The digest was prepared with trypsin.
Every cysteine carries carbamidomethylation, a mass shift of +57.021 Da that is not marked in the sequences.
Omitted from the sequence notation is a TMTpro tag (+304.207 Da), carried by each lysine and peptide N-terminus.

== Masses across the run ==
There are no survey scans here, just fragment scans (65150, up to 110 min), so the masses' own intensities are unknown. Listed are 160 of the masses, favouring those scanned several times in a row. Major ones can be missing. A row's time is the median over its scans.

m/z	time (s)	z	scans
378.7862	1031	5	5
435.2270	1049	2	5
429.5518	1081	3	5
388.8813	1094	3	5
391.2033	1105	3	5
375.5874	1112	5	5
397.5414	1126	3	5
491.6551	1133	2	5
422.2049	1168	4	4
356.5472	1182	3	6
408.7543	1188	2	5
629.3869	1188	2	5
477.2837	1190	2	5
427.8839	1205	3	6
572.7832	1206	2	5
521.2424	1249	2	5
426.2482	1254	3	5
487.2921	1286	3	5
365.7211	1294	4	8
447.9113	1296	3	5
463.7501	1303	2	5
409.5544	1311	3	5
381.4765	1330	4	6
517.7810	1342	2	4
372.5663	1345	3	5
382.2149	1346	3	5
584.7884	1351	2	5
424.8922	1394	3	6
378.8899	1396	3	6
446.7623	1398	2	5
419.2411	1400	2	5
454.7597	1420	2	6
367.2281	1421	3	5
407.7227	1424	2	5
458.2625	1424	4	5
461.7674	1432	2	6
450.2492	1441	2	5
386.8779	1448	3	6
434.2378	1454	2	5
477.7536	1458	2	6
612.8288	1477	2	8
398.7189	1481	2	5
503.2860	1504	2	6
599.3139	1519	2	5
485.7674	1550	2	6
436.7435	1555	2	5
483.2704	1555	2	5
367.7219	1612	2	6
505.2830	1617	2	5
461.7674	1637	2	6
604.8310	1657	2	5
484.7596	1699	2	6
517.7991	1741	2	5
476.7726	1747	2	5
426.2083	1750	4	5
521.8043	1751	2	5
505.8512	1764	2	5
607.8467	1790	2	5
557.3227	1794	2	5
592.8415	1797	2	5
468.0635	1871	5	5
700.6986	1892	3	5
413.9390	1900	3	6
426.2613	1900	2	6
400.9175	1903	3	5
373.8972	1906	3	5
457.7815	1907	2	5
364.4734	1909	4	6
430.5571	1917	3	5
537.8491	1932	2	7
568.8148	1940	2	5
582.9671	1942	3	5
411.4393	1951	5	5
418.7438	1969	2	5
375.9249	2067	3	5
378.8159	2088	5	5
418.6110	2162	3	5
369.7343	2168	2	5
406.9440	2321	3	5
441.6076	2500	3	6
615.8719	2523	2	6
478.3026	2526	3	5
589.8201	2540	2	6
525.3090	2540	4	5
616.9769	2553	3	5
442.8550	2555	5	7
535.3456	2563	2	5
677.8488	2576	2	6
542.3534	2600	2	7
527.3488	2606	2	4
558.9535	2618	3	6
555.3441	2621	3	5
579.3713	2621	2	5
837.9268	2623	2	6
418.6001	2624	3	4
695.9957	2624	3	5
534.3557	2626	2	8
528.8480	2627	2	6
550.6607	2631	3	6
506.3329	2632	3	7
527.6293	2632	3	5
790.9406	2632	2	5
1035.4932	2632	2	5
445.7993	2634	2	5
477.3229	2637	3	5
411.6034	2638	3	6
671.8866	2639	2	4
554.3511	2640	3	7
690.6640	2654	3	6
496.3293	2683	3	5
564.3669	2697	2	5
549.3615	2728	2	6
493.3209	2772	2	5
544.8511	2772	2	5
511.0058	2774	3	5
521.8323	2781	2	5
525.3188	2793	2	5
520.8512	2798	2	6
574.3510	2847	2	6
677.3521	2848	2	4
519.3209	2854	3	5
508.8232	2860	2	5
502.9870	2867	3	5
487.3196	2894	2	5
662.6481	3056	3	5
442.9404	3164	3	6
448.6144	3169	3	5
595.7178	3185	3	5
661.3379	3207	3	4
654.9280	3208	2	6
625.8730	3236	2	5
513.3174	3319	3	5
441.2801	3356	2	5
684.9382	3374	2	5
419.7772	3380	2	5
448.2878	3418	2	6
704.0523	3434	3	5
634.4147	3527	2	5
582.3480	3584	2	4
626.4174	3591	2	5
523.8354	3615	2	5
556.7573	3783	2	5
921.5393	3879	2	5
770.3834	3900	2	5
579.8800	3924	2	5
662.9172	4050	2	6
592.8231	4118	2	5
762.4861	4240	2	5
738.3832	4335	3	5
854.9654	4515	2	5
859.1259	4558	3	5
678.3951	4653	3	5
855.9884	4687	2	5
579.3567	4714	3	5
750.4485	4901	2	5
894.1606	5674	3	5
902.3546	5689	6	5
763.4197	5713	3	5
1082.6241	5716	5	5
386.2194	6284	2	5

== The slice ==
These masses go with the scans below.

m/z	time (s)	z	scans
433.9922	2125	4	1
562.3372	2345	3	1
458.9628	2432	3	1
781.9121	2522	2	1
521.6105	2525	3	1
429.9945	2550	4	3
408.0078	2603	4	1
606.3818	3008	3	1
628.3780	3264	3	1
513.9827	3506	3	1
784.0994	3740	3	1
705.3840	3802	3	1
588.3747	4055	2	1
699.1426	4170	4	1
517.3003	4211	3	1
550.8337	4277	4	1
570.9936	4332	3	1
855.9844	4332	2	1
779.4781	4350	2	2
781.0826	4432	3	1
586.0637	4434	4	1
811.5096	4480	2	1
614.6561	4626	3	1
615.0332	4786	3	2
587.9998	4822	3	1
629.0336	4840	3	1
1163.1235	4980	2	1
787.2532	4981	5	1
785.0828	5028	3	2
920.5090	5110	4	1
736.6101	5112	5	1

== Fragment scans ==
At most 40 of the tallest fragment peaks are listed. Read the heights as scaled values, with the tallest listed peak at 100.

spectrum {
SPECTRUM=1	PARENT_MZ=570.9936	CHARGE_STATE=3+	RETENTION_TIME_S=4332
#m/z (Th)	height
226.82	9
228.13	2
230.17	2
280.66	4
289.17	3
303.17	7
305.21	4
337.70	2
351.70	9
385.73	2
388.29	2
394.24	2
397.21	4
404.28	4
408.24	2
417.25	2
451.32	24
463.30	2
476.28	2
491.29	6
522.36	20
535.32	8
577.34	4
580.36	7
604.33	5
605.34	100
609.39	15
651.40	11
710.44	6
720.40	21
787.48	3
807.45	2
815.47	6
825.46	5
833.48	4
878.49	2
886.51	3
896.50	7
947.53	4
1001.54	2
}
Leading candidate: WNPLADTSAK
Estimated confidence: 99%
Assignments: 305.21 -> whole tag, 397.21 -> PLAD internal, 451.32 -> y1, 463.30 -> a1, 491.29 -> b1, 522.36 -> y2, 577.34 -> a2, 605.34 -> b2, 609.39 -> y3, 710.44 -> y4, 787.48 -> a4, 807.45 -> y5-H2O, 815.47 -> b4, 825.46 -> y5, 878.49 -> y6-H2O, 886.51 -> b5, 896.50 -> y6, 1001.54 -> b6

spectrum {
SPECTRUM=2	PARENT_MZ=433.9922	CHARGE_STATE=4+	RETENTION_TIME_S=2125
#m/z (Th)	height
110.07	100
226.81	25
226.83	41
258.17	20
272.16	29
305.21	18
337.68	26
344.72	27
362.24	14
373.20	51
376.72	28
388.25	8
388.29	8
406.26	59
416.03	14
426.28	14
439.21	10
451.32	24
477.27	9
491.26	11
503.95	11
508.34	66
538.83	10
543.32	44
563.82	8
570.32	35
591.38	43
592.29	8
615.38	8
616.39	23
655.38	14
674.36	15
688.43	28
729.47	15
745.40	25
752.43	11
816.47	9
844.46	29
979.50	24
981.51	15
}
Leading candidate: THMAVHPM(ox)GK
Estimated confidence: 99%
Assignments: 110.07 -> immonium H, 272.16 -> b2++, 305.21 -> whole tag, 337.68 -> b3++, 344.72 -> y4-CH4SO++, 373.20 -> b4++, 376.72 -> y4++, 406.26 -> b1, 439.21 -> HMAV internal, 451.32 -> y1, 491.26 -> b6++, 508.34 -> y2, 543.32 -> b2, 591.38 -> y3-CH4SO, 655.38 -> y3, 674.36 -> b3, 688.43 -> y4-CH4SO, 745.40 -> b4, 752.43 -> y4, 816.47 -> a5, 844.46 -> b5

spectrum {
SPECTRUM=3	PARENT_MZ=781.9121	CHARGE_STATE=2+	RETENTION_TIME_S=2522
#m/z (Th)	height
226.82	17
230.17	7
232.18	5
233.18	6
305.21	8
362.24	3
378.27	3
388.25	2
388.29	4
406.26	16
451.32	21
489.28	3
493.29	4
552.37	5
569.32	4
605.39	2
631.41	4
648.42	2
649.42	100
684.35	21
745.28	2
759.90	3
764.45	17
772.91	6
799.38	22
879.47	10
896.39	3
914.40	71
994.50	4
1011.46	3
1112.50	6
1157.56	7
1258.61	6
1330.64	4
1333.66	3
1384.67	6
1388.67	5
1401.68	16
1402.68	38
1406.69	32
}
Leading candidate: TYDDDPTK
Estimated confidence: 99%
Assignments: 305.21 -> whole tag, 378.27 -> a1, 406.26 -> b1, 451.32 -> y1, 552.37 -> y2, 569.32 -> b2, 631.41 -> y3-H2O, 649.42 -> y3, 684.35 -> b3, 764.45 -> y4, 772.91 -> p-H2O++, 799.38 -> b4, 879.47 -> y5, 896.39 -> b5-H2O, 914.40 -> b5, 994.50 -> y6, 1011.46 -> b6, 1112.50 -> b7, 1157.56 -> y7

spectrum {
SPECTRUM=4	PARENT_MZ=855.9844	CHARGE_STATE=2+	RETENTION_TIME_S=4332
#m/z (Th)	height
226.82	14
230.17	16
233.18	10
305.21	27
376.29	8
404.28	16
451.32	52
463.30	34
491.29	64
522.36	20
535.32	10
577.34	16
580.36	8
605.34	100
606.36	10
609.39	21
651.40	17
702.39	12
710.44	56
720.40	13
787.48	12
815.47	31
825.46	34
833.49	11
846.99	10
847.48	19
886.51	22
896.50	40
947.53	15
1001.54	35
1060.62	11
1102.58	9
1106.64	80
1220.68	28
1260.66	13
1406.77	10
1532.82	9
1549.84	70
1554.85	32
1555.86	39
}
The same neutral mass as scan 1, at another charge and at about the same time. Recurring here: scan 1's b5, b6, y1, y2, y3, y4, y5 and y6.
Leading candidate: WNPLADTSAK
Estimated confidence: 99%
Assignments: 305.21 -> whole tag, 451.32 -> y1, 463.30 -> a1, 491.29 -> b1, 522.36 -> y2, 577.34 -> a2, 605.34 -> b2, 609.39 -> y3, 702.39 -> b3, 710.44 -> y4, 787.48 -> a4, 815.47 -> b4, 825.46 -> y5, 846.99 -> p-H2O++, 847.48 -> p-NH3++, 886.51 -> b5, 896.50 -> y6, 1001.54 -> b6, 1102.58 -> b7, 1106.64 -> y8, 1220.68 -> y9, 1260.66 -> b9
Looks chimeric with: VMANLNIAEK, 2+, precursor 856.01. Ions: 535.32 -> b2, 580.36 -> y2, 606.36 -> b3, 651.40 -> y3, 720.40 -> b4, 833.49 -> b5, 947.53 -> b6

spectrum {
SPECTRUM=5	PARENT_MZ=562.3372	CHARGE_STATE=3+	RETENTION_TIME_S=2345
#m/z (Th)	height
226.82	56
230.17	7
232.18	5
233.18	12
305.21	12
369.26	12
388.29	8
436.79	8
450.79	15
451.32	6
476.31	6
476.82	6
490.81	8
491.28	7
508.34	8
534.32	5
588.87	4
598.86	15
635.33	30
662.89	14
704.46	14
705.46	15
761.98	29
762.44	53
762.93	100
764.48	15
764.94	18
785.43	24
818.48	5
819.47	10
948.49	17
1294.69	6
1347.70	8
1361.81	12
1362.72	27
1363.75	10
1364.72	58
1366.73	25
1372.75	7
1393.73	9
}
Leading candidate: KYPQAQVSR
Estimated confidence: 70%
Assignments: 305.21 -> whole tag, 369.26 -> b1++, 450.79 -> b2++, 598.86 -> b5++, 662.89 -> b6++, 785.43 -> y7, 948.49 -> y8

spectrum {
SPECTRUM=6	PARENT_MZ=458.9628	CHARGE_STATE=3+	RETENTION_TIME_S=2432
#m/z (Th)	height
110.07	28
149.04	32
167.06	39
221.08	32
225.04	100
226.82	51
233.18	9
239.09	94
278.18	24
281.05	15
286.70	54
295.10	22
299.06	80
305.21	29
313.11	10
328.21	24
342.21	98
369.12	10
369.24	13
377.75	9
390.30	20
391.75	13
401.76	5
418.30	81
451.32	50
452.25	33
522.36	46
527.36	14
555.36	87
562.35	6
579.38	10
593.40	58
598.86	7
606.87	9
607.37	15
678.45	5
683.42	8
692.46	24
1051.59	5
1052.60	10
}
Leading candidate: IHQVAAK
Estimated confidence: 99%
Assignments: 110.07 -> immonium H, 278.18 -> b2++, 305.21 -> whole tag, 342.21 -> b3++, 390.30 -> a1, 391.75 -> b4++, 418.30 -> b1, 451.32 -> y1, 522.36 -> y2, 527.36 -> a2, 555.36 -> b2, 593.40 -> y3, 683.42 -> b3, 692.46 -> y4

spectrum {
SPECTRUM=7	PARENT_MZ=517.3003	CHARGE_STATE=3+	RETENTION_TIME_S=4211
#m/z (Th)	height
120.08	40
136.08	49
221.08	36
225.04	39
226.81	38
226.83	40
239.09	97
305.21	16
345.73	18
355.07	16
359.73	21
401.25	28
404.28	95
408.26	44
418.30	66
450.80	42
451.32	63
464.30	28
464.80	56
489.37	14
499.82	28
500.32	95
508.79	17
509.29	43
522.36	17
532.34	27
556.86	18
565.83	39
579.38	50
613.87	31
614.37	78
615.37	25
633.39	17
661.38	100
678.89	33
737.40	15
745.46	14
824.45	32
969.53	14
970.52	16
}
Leading candidate: LNEYFGAK
Estimated confidence: 95%
Assignments: 120.08 -> immonium F, 136.08 -> immonium Y, 305.21 -> whole tag, 418.30 -> b1, 451.32 -> y1, 522.36 -> y2, 532.34 -> b2, 579.38 -> y3, 633.39 -> a3, 661.38 -> b3, 824.45 -> b4

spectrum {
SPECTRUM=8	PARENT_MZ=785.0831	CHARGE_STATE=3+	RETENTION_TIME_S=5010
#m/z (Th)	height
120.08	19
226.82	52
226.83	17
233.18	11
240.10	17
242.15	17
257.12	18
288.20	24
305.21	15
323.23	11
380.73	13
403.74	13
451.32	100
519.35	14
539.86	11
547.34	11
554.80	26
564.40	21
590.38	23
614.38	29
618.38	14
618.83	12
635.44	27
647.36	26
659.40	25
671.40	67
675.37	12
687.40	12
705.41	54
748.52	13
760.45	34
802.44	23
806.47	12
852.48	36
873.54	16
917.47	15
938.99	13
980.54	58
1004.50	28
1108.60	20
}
Leading candidate: not identified

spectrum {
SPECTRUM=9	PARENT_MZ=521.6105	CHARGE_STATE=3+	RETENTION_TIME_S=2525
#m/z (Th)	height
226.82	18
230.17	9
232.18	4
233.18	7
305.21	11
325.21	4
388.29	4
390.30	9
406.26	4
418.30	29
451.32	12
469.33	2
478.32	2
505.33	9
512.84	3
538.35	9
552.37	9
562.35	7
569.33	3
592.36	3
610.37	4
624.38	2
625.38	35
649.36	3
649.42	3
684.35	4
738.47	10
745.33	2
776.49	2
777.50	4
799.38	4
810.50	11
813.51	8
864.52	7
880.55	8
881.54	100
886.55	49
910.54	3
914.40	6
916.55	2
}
The same neutral mass as scan 3, at another charge and at about the same time. Recurring here: scan 3's b1, b2, b3, b4, b5, y1, y2 and y3.
Leading candidate: TYDDDPTK
Estimated confidence: 90%
Assignments: 305.21 -> whole tag, 325.21 -> y3++, 406.26 -> b1, 451.32 -> y1, 552.37 -> y2, 569.33 -> b2, 649.42 -> y3, 684.35 -> b3, 799.38 -> b4, 914.40 -> b5

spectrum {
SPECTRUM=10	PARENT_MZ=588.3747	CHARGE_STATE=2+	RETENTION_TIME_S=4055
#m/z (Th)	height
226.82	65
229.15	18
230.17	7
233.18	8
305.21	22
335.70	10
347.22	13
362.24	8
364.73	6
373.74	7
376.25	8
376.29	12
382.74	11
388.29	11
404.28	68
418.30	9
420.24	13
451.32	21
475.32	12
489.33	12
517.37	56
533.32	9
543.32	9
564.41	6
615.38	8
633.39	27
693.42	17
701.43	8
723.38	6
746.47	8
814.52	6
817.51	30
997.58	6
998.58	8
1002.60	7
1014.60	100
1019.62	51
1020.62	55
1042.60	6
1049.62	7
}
Leading candidate: GLASIALAR
Estimated confidence: 90%
Assignments: 305.21 -> whole tag, 362.24 -> b1, 475.32 -> b2, 615.38 -> b4-H2O, 633.39 -> b4, 701.43 -> y7, 746.47 -> b5, 814.52 -> y8, 817.51 -> b6

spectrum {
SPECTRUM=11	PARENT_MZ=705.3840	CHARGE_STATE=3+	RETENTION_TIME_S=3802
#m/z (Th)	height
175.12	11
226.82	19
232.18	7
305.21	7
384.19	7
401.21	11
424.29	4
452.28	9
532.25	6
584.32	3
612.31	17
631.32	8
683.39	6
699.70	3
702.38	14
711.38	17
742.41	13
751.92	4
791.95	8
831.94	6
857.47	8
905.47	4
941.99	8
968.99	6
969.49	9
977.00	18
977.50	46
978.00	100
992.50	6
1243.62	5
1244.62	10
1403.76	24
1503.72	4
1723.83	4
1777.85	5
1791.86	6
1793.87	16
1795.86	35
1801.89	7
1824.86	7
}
Leading candidate: FCVPNKEVMPER
Estimated confidence: 99%
Assignments: 175.12 -> y1, 305.21 -> whole tag, 384.19 -> y3-NH3, 401.21 -> y3, 424.29 -> a1, 452.28 -> b1, 532.25 -> y4, 584.32 -> a2, 612.31 -> b2, 631.32 -> y5, 683.39 -> a3, 699.70 -> p-NH3+++, 702.38 -> y9++, 711.38 -> b3, 742.41 -> b7++, 751.92 -> y10++, 791.95 -> b8++, 831.94 -> y11++, 857.47 -> b9++, 1403.76 -> y9

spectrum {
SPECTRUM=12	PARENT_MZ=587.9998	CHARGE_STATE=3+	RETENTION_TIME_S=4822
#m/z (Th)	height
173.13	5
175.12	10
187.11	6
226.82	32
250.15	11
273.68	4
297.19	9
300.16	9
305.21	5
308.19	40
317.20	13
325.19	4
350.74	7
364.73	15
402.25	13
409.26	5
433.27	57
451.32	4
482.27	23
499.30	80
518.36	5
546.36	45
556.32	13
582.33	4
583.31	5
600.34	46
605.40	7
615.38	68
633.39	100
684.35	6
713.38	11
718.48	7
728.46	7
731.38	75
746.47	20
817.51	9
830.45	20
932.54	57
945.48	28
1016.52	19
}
Leading candidate: QLSIADVMTPGGIR
Estimated confidence: 99%
Assignments: 175.12 -> y1, 250.15 -> y5++, 300.16 -> IAD internal, 305.21 -> whole tag, 325.19 -> PGGI internal, 402.25 -> y4, 433.27 -> b1, 482.27 -> y5-NH3, 499.30 -> y5, 518.36 -> a2, 546.36 -> b2, 583.31 -> y6-NH3, 600.34 -> y6, 605.40 -> a3, 615.38 -> b3-H2O, 633.39 -> b3, 713.38 -> y7-H2O, 718.48 -> a4, 728.46 -> b4-H2O, 731.38 -> y7, 746.47 -> b4, 817.51 -> b5, 830.45 -> y8, 932.54 -> b6, 945.48 -> y9, 1016.52 -> y10

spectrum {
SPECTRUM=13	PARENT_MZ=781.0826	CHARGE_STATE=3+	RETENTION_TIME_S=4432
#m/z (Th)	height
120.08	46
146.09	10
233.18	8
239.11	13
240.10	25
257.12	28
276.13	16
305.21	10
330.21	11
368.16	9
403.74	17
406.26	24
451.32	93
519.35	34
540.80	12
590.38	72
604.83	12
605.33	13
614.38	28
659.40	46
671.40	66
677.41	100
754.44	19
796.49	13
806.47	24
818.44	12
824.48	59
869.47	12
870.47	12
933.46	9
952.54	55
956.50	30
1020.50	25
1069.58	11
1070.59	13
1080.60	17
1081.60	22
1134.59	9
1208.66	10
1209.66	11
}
Leading candidate: TIASFQQQLSDM(ox)GYK
Estimated confidence: 99%
Assignments: 120.08 -> immonium F, 257.12 -> QQ internal, 276.13 -> FQ internal, 305.21 -> whole tag, 406.26 -> b1, 451.32 -> y1, 519.35 -> b2, 590.38 -> b3, 614.38 -> y2, 659.40 -> b4-H2O, 671.40 -> y3, 677.41 -> b4, 754.44 -> y4-CH4SO, 796.49 -> a5, 806.47 -> b5-H2O, 818.44 -> y4, 824.48 -> b5, 869.47 -> y5-CH4SO, 870.47 -> y5-CH4SO isotope, 933.46 -> y5, 952.54 -> b6, 956.50 -> y6-CH4SO, 1020.50 -> y6, 1069.58 -> y7-CH4SO, 1070.59 -> y7-CH4SO isotope, 1080.60 -> b7, 1081.60 -> b7 isotope, 1208.66 -> b8, 1209.66 -> b8 isotope

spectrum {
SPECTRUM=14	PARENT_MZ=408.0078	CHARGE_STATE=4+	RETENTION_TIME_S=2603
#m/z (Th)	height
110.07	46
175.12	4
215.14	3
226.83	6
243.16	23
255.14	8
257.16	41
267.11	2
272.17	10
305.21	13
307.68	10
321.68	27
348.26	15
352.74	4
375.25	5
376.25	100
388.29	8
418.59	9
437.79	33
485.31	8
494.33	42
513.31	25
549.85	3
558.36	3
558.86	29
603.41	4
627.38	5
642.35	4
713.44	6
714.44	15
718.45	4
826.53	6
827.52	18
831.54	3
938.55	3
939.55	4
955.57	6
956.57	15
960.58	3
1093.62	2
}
Leading candidate: AHELGLKPR
Estimated confidence: 99%
Assignments: 110.07 -> immonium H, 175.12 -> y1, 255.14 -> y2-NH3, 257.16 -> b2++, 267.11 -> HE internal, 272.17 -> y2, 305.21 -> whole tag, 321.68 -> b3++, 348.26 -> a1, 352.74 -> y3++, 376.25 -> b1, 418.59 -> y8+++, 437.79 -> y5++, 485.31 -> a2, 494.33 -> y6++, 513.31 -> b2, 549.85 -> y7-H2O++, 558.86 -> y7++, 603.41 -> GLK internal, 627.38 -> y8++, 642.35 -> b3

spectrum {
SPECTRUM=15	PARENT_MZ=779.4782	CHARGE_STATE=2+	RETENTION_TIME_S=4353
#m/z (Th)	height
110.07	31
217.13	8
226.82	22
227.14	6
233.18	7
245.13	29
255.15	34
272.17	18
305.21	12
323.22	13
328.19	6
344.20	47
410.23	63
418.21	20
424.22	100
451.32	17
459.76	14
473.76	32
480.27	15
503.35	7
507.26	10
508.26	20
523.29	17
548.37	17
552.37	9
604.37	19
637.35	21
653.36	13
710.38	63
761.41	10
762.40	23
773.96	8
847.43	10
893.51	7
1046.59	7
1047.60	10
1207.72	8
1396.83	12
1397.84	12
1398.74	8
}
Leading candidate: VVFNEITK
Estimated confidence: 90%
Assignments: 305.21 -> whole tag, 451.32 -> y1, 503.35 -> b2, 552.37 -> y2, 893.51 -> b5

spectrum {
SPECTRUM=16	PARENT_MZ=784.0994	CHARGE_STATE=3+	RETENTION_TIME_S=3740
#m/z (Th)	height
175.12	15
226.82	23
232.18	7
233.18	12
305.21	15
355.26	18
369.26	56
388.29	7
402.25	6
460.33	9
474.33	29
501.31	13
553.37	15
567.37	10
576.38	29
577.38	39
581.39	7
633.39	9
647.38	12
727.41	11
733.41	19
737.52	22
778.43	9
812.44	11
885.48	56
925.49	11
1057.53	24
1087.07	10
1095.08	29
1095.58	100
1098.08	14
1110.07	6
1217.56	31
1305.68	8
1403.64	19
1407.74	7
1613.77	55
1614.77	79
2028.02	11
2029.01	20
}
Leading candidate: KPLWCGDTGPEVVQR
Estimated confidence: 99%
Assignments: 175.12 -> y1, 305.21 -> whole tag, 369.26 -> b1++, 402.25 -> y3, 474.33 -> b3++, 501.31 -> y4, 567.37 -> b4++, 647.38 -> b5++, 727.41 -> y6, 733.41 -> b7++, 737.52 -> b1, 812.44 -> b9++, 885.48 -> y8, 925.49 -> b11++, 1057.53 -> y10, 1217.56 -> y11, 1403.64 -> y12, 1613.77 -> y14, 1614.77 -> y14 isotope

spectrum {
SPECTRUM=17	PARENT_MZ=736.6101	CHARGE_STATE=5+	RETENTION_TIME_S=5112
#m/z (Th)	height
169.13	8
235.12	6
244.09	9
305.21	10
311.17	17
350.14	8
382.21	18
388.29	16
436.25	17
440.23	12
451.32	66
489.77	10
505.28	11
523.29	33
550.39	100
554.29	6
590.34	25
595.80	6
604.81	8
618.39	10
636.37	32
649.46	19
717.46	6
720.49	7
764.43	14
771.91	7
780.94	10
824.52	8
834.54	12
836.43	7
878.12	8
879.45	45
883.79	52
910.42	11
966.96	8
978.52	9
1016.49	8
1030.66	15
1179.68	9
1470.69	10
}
Leading candidate: MSLQDVETMMPHDLVNAKPVNAVVK
Estimated confidence: 99%
Assignments: 235.12 -> PH internal, 244.09 -> QD internal, 305.21 -> whole tag, 311.17 -> PVN internal, 350.14 -> PHD internal, 382.21 -> PVNA internal, 436.25 -> b1, 451.32 -> y1, 505.28 -> b2-H2O, 523.29 -> b2, 550.39 -> y2, 636.37 -> b3, 649.46 -> y3, 717.46 -> VNAK internal, 720.49 -> y4, 764.43 -> b4, 824.52 -> y10++, 834.54 -> y5, 879.45 -> b5, 883.79 -> b18+++, 910.42 -> b13++, 966.96 -> b14++, 978.52 -> b6, 1016.49 -> b15++, 1030.66 -> y7, 1470.69 -> b10

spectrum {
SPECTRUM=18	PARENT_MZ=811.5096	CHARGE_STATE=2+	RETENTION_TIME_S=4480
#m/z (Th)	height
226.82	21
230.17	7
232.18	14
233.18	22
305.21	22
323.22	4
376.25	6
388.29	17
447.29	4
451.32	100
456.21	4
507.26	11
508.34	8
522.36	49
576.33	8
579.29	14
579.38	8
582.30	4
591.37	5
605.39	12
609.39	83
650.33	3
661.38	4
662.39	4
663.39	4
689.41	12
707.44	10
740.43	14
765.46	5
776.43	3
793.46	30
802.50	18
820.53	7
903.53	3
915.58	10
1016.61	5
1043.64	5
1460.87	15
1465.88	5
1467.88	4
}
Leading candidate: AAELLIQAGK
Estimated confidence: 99%
Assignments: 305.21 -> whole tag, 376.25 -> b1, 447.29 -> b2, 451.32 -> y1, 508.34 -> y2, 576.33 -> b3, 579.38 -> y3, 689.41 -> b4, 707.44 -> y4, 802.50 -> b5, 820.53 -> y5, 915.58 -> b6, 1043.64 -> b7

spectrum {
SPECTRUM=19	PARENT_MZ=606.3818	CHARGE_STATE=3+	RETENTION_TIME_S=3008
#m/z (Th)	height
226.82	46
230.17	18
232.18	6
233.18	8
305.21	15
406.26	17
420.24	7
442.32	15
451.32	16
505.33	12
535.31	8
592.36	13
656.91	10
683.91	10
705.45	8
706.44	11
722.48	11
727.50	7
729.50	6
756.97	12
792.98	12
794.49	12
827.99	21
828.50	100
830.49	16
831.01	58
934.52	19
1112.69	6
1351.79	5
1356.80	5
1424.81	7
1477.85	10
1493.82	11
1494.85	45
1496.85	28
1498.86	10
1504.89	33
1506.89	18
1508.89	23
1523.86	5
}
Leading candidate: TVSLNDKK
Estimated confidence: 99%
Assignments: 305.21 -> whole tag, 406.26 -> b1, 442.32 -> y2++, 451.32 -> y1, 505.33 -> b2, 592.36 -> b3, 656.91 -> y6++, 683.91 -> b7++, 705.45 -> b4, 706.44 -> y7++, 934.52 -> b6, 1112.69 -> y4

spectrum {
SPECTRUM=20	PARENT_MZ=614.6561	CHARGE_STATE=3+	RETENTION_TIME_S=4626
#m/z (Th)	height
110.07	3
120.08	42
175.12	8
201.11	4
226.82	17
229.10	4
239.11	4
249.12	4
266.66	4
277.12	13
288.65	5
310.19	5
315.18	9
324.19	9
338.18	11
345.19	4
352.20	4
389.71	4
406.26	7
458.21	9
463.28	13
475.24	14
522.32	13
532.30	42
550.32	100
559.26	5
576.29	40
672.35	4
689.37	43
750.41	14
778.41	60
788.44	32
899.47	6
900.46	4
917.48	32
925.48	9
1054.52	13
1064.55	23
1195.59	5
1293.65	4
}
Leading candidate: TGSPMFEVLTHYR
Estimated confidence: 99%
Assignments: 110.07 -> immonium H, 120.08 -> immonium F, 175.12 -> y1, 201.11 -> PM-CO internal, 229.10 -> PM internal, 239.11 -> TH internal, 249.12 -> FE-CO internal, 277.12 -> FE internal, 288.65 -> y4++, 338.18 -> y2, 345.19 -> y5++, 352.20 -> LTH internal, 406.26 -> b1, 458.21 -> y3-NH3, 463.28 -> b2, 475.24 -> y3, 522.32 -> a3, 532.30 -> b3-H2O, 550.32 -> b3, 559.26 -> y4-NH3, 576.29 -> y4, 672.35 -> y5-NH3, 689.37 -> y5, 750.41 -> a5, 778.41 -> b5, 788.44 -> y6, 899.47 -> y7-H2O, 900.46 -> y7-NH3, 917.48 -> y7, 925.48 -> b6, 1054.52 -> b7, 1064.55 -> y8, 1195.59 -> y9

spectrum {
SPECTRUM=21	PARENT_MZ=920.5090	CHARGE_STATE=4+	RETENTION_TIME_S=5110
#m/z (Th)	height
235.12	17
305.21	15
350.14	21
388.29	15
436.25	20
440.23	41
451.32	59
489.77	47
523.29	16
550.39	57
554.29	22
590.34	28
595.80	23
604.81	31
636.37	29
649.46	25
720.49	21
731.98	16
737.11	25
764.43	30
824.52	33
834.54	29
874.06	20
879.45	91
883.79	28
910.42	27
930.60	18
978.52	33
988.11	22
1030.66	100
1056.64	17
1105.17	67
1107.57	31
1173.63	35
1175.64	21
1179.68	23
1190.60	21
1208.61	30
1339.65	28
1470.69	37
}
The same neutral mass as scan 17, in a different charge state and at about the same time. Recurring here: scan 17's b18+++, y1, y2, y3, y4, y5, y7 and y10++.
Leading candidate: MSLQDVETMMPHDLVNAKPVNAVVK
Estimated confidence: 99%
Assignments: 235.12 -> PH internal, 305.21 -> whole tag, 350.14 -> PHD internal, 436.25 -> b1, 451.32 -> y1, 523.29 -> b2, 550.39 -> y2, 636.37 -> b3, 649.46 -> y3, 720.49 -> y4, 731.98 -> y8++, 737.11 -> y15+++, 764.43 -> b4, 824.52 -> y10++, 834.54 -> y5, 874.06 -> y11++, 879.45 -> b5, 883.79 -> b18+++, 910.42 -> b13++, 930.60 -> y12++, 978.52 -> b6, 988.11 -> y13++, 1030.66 -> y7, 1056.64 -> y14++, 1105.17 -> y15++, 1107.57 -> b7, 1190.60 -> b8-H2O, 1208.61 -> b8, 1339.65 -> b9, 1470.69 -> b10

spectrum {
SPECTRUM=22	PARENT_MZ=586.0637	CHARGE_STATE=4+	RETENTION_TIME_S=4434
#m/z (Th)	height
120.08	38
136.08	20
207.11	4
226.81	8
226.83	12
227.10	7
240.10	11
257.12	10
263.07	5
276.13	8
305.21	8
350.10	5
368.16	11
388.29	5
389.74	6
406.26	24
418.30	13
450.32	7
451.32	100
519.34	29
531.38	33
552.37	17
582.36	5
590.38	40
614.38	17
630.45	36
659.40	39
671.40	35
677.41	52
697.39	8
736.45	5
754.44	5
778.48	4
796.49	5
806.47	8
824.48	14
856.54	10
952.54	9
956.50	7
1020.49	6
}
Same neutral mass as scan 13, at another charge and at about the same time. Recurring here: that scan's b3, b4, b5, b6, y1, y2, y3 and y6.
Leading candidate: TIASFQQQLSDM(ox)GYK
Estimated confidence: 99%
Assignments: 120.08 -> immonium F, 136.08 -> immonium Y, 257.12 -> QQ internal, 263.07 -> DM(ox) internal, 276.13 -> FQ internal, 305.21 -> whole tag, 350.10 -> SDM(ox) internal, 406.26 -> b1, 451.32 -> y1, 519.34 -> b2, 590.38 -> b3, 614.38 -> y2, 659.40 -> b4-H2O, 671.40 -> y3, 677.41 -> b4, 754.44 -> y4-CH4SO, 796.49 -> a5, 806.47 -> b5-H2O, 824.48 -> b5, 952.54 -> b6, 956.50 -> y6-CH4SO, 1020.49 -> y6

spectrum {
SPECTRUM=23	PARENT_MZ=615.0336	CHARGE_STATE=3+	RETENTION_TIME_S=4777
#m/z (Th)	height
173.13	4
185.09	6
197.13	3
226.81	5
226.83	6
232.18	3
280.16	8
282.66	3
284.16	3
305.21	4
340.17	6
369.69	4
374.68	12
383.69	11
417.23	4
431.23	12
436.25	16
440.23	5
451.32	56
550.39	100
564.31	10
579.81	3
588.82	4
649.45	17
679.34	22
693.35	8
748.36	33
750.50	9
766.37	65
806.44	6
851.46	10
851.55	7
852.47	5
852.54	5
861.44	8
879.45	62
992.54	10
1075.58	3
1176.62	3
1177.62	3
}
Leading candidate: MQDSILTTVVK
Estimated confidence: 99%
Assignments: 305.21 -> whole tag, 436.25 -> b1, 451.32 -> y1, 550.39 -> y2, 564.31 -> b2, 649.45 -> y3, 679.34 -> b3, 748.36 -> b4-H2O, 750.50 -> y4, 766.37 -> b4, 851.46 -> a5, 851.55 -> y5, 861.44 -> b5-H2O, 879.45 -> b5, 992.54 -> b6, 1075.58 -> b7-H2O, 1176.62 -> b8-H2O, 1177.62 -> b8-H2O isotope

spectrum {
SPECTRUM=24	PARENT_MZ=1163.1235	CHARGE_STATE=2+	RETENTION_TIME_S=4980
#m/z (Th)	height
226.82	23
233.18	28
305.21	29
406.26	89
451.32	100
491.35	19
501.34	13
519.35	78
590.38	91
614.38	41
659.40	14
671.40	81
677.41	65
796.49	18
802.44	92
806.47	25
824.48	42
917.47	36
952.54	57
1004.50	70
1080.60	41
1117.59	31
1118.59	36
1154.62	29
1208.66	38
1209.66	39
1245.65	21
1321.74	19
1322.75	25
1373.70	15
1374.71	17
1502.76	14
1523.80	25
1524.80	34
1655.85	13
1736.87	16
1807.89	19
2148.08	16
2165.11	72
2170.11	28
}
Relative to scan 22, the neutral mass is about 15.99 Da lighter. Recurring here: scan 22's b2, b3, b4, b5, b6, y1, y2 and y3. Shifted by that mass: that scan's y6 to 1004.50.
Leading candidate: TIASFQQQLSDMGYK
Estimated confidence: 99%
Assignments: 305.21 -> whole tag, 406.26 -> b1, 451.32 -> y1, 491.35 -> a2, 501.34 -> b2-H2O, 519.35 -> b2, 590.38 -> b3, 614.38 -> y2, 659.40 -> b4-H2O, 671.40 -> y3, 677.41 -> b4, 796.49 -> a5, 802.44 -> y4, 806.47 -> b5-H2O, 824.48 -> b5, 917.47 -> y5, 952.54 -> b6, 1004.50 -> y6, 1080.60 -> b7, 1117.59 -> y7, 1118.59 -> y7 isotope, 1154.62 -> p-NH3++, 1208.66 -> b8, 1209.66 -> b8 isotope, 1245.65 -> y8, 1321.74 -> b9, 1322.75 -> b9 isotope, 1373.70 -> y9, 1374.71 -> y9 isotope, 1523.80 -> b11, 1524.80 -> b11 isotope

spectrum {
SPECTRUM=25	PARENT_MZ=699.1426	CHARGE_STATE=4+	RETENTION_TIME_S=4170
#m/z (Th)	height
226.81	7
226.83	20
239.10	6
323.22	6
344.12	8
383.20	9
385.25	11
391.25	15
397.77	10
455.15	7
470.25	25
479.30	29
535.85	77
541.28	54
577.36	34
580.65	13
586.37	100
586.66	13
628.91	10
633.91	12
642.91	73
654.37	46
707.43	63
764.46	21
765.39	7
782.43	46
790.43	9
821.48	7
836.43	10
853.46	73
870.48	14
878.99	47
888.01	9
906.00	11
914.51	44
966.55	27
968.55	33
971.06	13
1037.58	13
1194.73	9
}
Leading candidate: GKYITIENNDALAQLAGHTR
Estimated confidence: 99%
Assignments: 344.12 -> NND internal, 383.20 -> y7-NH3++, 397.77 -> b2++, 470.25 -> y4, 479.30 -> b3++, 535.85 -> b4++, 541.28 -> y5, 577.36 -> b5-H2O++, 586.37 -> b5++, 633.91 -> b6-H2O++, 642.91 -> b6++, 654.37 -> y6, 707.43 -> b7++, 764.46 -> b8++, 782.43 -> y7, 821.48 -> b9++, 836.43 -> y8-NH3, 853.46 -> y8, 870.48 -> b10-NH3++, 878.99 -> b10++, 906.00 -> b11-NH3++, 914.51 -> b11++, 966.55 -> y9, 971.06 -> b12++, 1037.58 -> y10

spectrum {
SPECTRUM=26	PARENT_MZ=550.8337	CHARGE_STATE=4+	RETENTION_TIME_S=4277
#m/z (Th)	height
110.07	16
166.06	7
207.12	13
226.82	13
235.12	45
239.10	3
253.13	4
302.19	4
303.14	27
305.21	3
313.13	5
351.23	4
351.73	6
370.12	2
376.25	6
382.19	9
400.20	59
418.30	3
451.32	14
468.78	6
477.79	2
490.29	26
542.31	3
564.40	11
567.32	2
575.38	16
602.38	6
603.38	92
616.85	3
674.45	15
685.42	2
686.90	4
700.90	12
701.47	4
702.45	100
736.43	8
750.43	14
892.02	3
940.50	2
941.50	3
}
Leading candidate: IMLAEDRVPAVHLK
Estimated confidence: 90%
Assignments: 110.07 -> immonium H, 305.21 -> whole tag, 351.23 -> y3++, 418.30 -> b1, 451.32 -> y1, 564.40 -> y2, 567.32 -> b7++, 616.85 -> b8++, 700.90 -> b10++, 701.47 -> y3, 750.43 -> b11++, 892.02 -> y13++

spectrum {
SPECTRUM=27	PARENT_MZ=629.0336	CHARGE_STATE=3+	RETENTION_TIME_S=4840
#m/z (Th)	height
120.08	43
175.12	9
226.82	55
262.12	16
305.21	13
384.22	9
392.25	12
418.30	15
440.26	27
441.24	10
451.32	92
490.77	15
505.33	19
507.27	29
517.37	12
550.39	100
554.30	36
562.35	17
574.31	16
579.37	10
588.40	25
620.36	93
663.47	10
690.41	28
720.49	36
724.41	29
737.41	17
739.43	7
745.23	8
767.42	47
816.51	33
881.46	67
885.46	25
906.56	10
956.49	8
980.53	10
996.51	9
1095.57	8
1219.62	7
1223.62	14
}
Leading candidate: LVAIDIAPVDYHVR
Estimated confidence: 90%
Assignments: 175.12 -> y1, 305.21 -> whole tag, 418.30 -> b1, 517.37 -> b2, 574.31 -> y4, 588.40 -> b3, 816.51 -> b5, 885.46 -> y7, 956.49 -> y8
Looks chimeric with: SDLFNVNAGIVK, 3+, precursor 629.04. Ions: 451.32 -> y1, 507.27 -> b2, 550.39 -> y2, 620.36 -> b3, 663.47 -> y3, 720.49 -> y4, 767.42 -> b4, 881.46 -> b5, 980.53 -> b6

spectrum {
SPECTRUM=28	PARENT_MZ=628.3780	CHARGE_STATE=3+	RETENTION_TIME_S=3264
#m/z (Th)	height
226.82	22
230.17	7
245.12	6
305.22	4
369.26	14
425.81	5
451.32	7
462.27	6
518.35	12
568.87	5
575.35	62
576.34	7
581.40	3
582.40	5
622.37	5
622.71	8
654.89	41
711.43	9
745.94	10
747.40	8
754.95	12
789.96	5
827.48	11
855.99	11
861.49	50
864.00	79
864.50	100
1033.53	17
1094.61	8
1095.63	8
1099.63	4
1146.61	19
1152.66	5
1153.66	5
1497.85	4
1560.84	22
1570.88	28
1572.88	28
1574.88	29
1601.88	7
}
Leading candidate: KLGQTGDISLSR
Estimated confidence: 99%
Assignments: 245.12 -> y2-NH3, 305.22 -> whole tag, 369.26 -> b1++, 425.81 -> b2++, 462.27 -> y4, 518.35 -> b4++, 568.87 -> b5++, 575.35 -> y5, 622.37 -> p-H2O+++, 622.71 -> p-NH3+++, 654.89 -> b7++, 711.43 -> b8++, 745.94 -> b9-H2O++, 747.40 -> y7, 754.95 -> b9++, 1033.53 -> y10, 1146.61 -> y11

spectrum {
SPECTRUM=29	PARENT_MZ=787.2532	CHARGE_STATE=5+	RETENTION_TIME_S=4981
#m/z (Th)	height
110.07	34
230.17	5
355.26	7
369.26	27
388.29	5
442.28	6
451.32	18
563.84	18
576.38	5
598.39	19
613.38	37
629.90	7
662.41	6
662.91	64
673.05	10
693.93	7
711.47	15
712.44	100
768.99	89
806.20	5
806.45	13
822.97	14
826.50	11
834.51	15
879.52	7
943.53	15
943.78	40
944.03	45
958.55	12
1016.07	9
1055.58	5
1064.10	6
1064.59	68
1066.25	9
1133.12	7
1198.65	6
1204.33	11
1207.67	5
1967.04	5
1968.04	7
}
Leading candidate: KPYEVVVLMHPDASLEEQKDLFK
Estimated confidence: 99%
Assignments: 110.07 -> immonium H, 369.26 -> b1++, 451.32 -> y1, 563.84 -> b4++, 598.39 -> y2, 613.38 -> b5++, 629.90 -> y5++, 662.91 -> b6++, 673.05 -> b12+++, 693.93 -> y6++, 711.47 -> y3, 712.44 -> b7++, 768.99 -> b8++, 806.45 -> b16+++, 822.97 -> y8++, 826.50 -> y4, 834.51 -> b9++, 879.52 -> y9++, 958.55 -> y11++, 1016.07 -> y12++, 1055.58 -> y13-H2O++, 1064.59 -> y13++, 1133.12 -> y14++, 1198.65 -> y15++

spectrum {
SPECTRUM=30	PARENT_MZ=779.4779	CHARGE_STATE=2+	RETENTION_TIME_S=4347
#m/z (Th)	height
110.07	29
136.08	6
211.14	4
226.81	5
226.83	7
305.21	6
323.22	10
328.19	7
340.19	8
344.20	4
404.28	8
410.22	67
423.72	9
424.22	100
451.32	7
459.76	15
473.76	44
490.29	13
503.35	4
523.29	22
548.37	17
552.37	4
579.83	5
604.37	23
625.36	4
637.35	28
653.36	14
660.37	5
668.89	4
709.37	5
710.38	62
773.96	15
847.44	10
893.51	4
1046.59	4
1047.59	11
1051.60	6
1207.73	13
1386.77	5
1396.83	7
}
Same precursor as scan 15 and at about the same time. Shared peaks include scan 15's b2, b5, y1 and y2.
Leading candidate: VVFNEITK
Estimated confidence: 90%
Assignments: 305.21 -> whole tag, 404.28 -> b1, 451.32 -> y1, 503.35 -> b2, 552.37 -> y2, 893.51 -> b5

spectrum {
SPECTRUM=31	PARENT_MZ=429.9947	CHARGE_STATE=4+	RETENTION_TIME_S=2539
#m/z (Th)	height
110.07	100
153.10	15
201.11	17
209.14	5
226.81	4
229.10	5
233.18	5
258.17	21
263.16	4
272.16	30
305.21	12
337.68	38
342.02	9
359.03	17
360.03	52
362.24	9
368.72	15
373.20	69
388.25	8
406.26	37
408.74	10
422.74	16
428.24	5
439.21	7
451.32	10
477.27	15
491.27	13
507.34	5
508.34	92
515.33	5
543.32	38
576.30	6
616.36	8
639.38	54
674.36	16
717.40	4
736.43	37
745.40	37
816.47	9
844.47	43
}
Compared with scan 2, this peptide measures about 15.99 Da lighter. Recurring here: scan 2's b3, b3++, b4, b4++, b5, b6++, y1 and y2. Moved by the same mass, divided by the ion's charge: that scan's y3 to 639.38, y4 to 736.43, y4++ to 368.72.
Leading candidate: THMAVHPMGK
Estimated confidence: 99%
Assignments: 110.07 -> immonium H, 201.11 -> PM-CO internal, 229.10 -> PM internal, 263.16 -> b2-H2O++, 272.16 -> b2++, 305.21 -> whole tag, 337.68 -> b3++, 368.72 -> y4++, 373.20 -> b4++, 406.26 -> b1, 422.74 -> b5++, 439.21 -> HMAV internal, 451.32 -> y1, 491.27 -> b6++, 508.34 -> y2, 515.33 -> a2, 543.32 -> b2, 639.38 -> y3, 674.36 -> b3, 717.40 -> a4, 736.43 -> y4, 745.40 -> b4, 816.47 -> a5, 844.47 -> b5

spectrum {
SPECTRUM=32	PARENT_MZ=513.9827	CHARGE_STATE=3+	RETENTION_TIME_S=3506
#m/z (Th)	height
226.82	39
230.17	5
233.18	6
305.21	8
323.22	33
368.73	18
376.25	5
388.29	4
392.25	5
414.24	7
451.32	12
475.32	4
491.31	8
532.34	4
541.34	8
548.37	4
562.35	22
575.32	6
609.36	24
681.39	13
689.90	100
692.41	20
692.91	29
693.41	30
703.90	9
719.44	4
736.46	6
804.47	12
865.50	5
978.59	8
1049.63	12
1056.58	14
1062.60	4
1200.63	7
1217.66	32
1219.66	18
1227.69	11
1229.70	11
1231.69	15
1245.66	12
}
Leading candidate: GLSLEQ(deam)RK
Estimated confidence: 98%
Assignments: 305.21 -> whole tag, 368.73 -> y3++, 451.32 -> y1, 475.32 -> b2, 562.35 -> b3, 719.44 -> y3-NH3, 736.46 -> y3, 804.47 -> b5, 865.50 -> y4, 978.59 -> y5

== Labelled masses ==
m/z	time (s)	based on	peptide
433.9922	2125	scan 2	THMAVHPM(ox)GK
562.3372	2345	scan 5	KYPQAQVSR (uncertain)
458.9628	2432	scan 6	IHQVAAK
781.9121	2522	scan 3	TYDDDPTK
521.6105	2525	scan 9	TYDDDPTK
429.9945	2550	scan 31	THMAVHPMGK
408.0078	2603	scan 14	AHELGLKPR
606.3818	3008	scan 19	TVSLNDKK
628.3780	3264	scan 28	KLGQTGDISLSR
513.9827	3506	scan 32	GLSLEQ(deam)RK
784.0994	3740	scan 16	KPLWCGDTGPEVVQR
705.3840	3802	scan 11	FCVPNKEVMPER
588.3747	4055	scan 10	GLASIALAR
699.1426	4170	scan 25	GKYITIENNDALAQLAGHTR
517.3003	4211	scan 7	LNEYFGAK
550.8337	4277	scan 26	IMLAEDRVPAVHLK
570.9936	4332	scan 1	WNPLADTSAK
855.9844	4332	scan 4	WNPLADTSAK
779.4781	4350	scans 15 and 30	VVFNEITK
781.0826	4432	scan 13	TIASFQQQLSDM(ox)GYK
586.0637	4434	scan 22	TIASFQQQLSDM(ox)GYK
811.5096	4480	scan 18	AAELLIQAGK
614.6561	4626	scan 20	TGSPMFEVLTHYR
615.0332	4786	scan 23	MQDSILTTVVK
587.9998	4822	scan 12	QLSIADVMTPGGIR
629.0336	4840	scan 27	LVAIDIAPVDYHVR
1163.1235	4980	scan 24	TIASFQQQLSDMGYK
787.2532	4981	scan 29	KPYEVVVLMHPDASLEEQKDLFK
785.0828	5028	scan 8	not assigned
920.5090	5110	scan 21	MSLQDVETMMPHDLVNAKPVNAVVK
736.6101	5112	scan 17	MSLQDVETMMPHDLVNAKPVNAVVK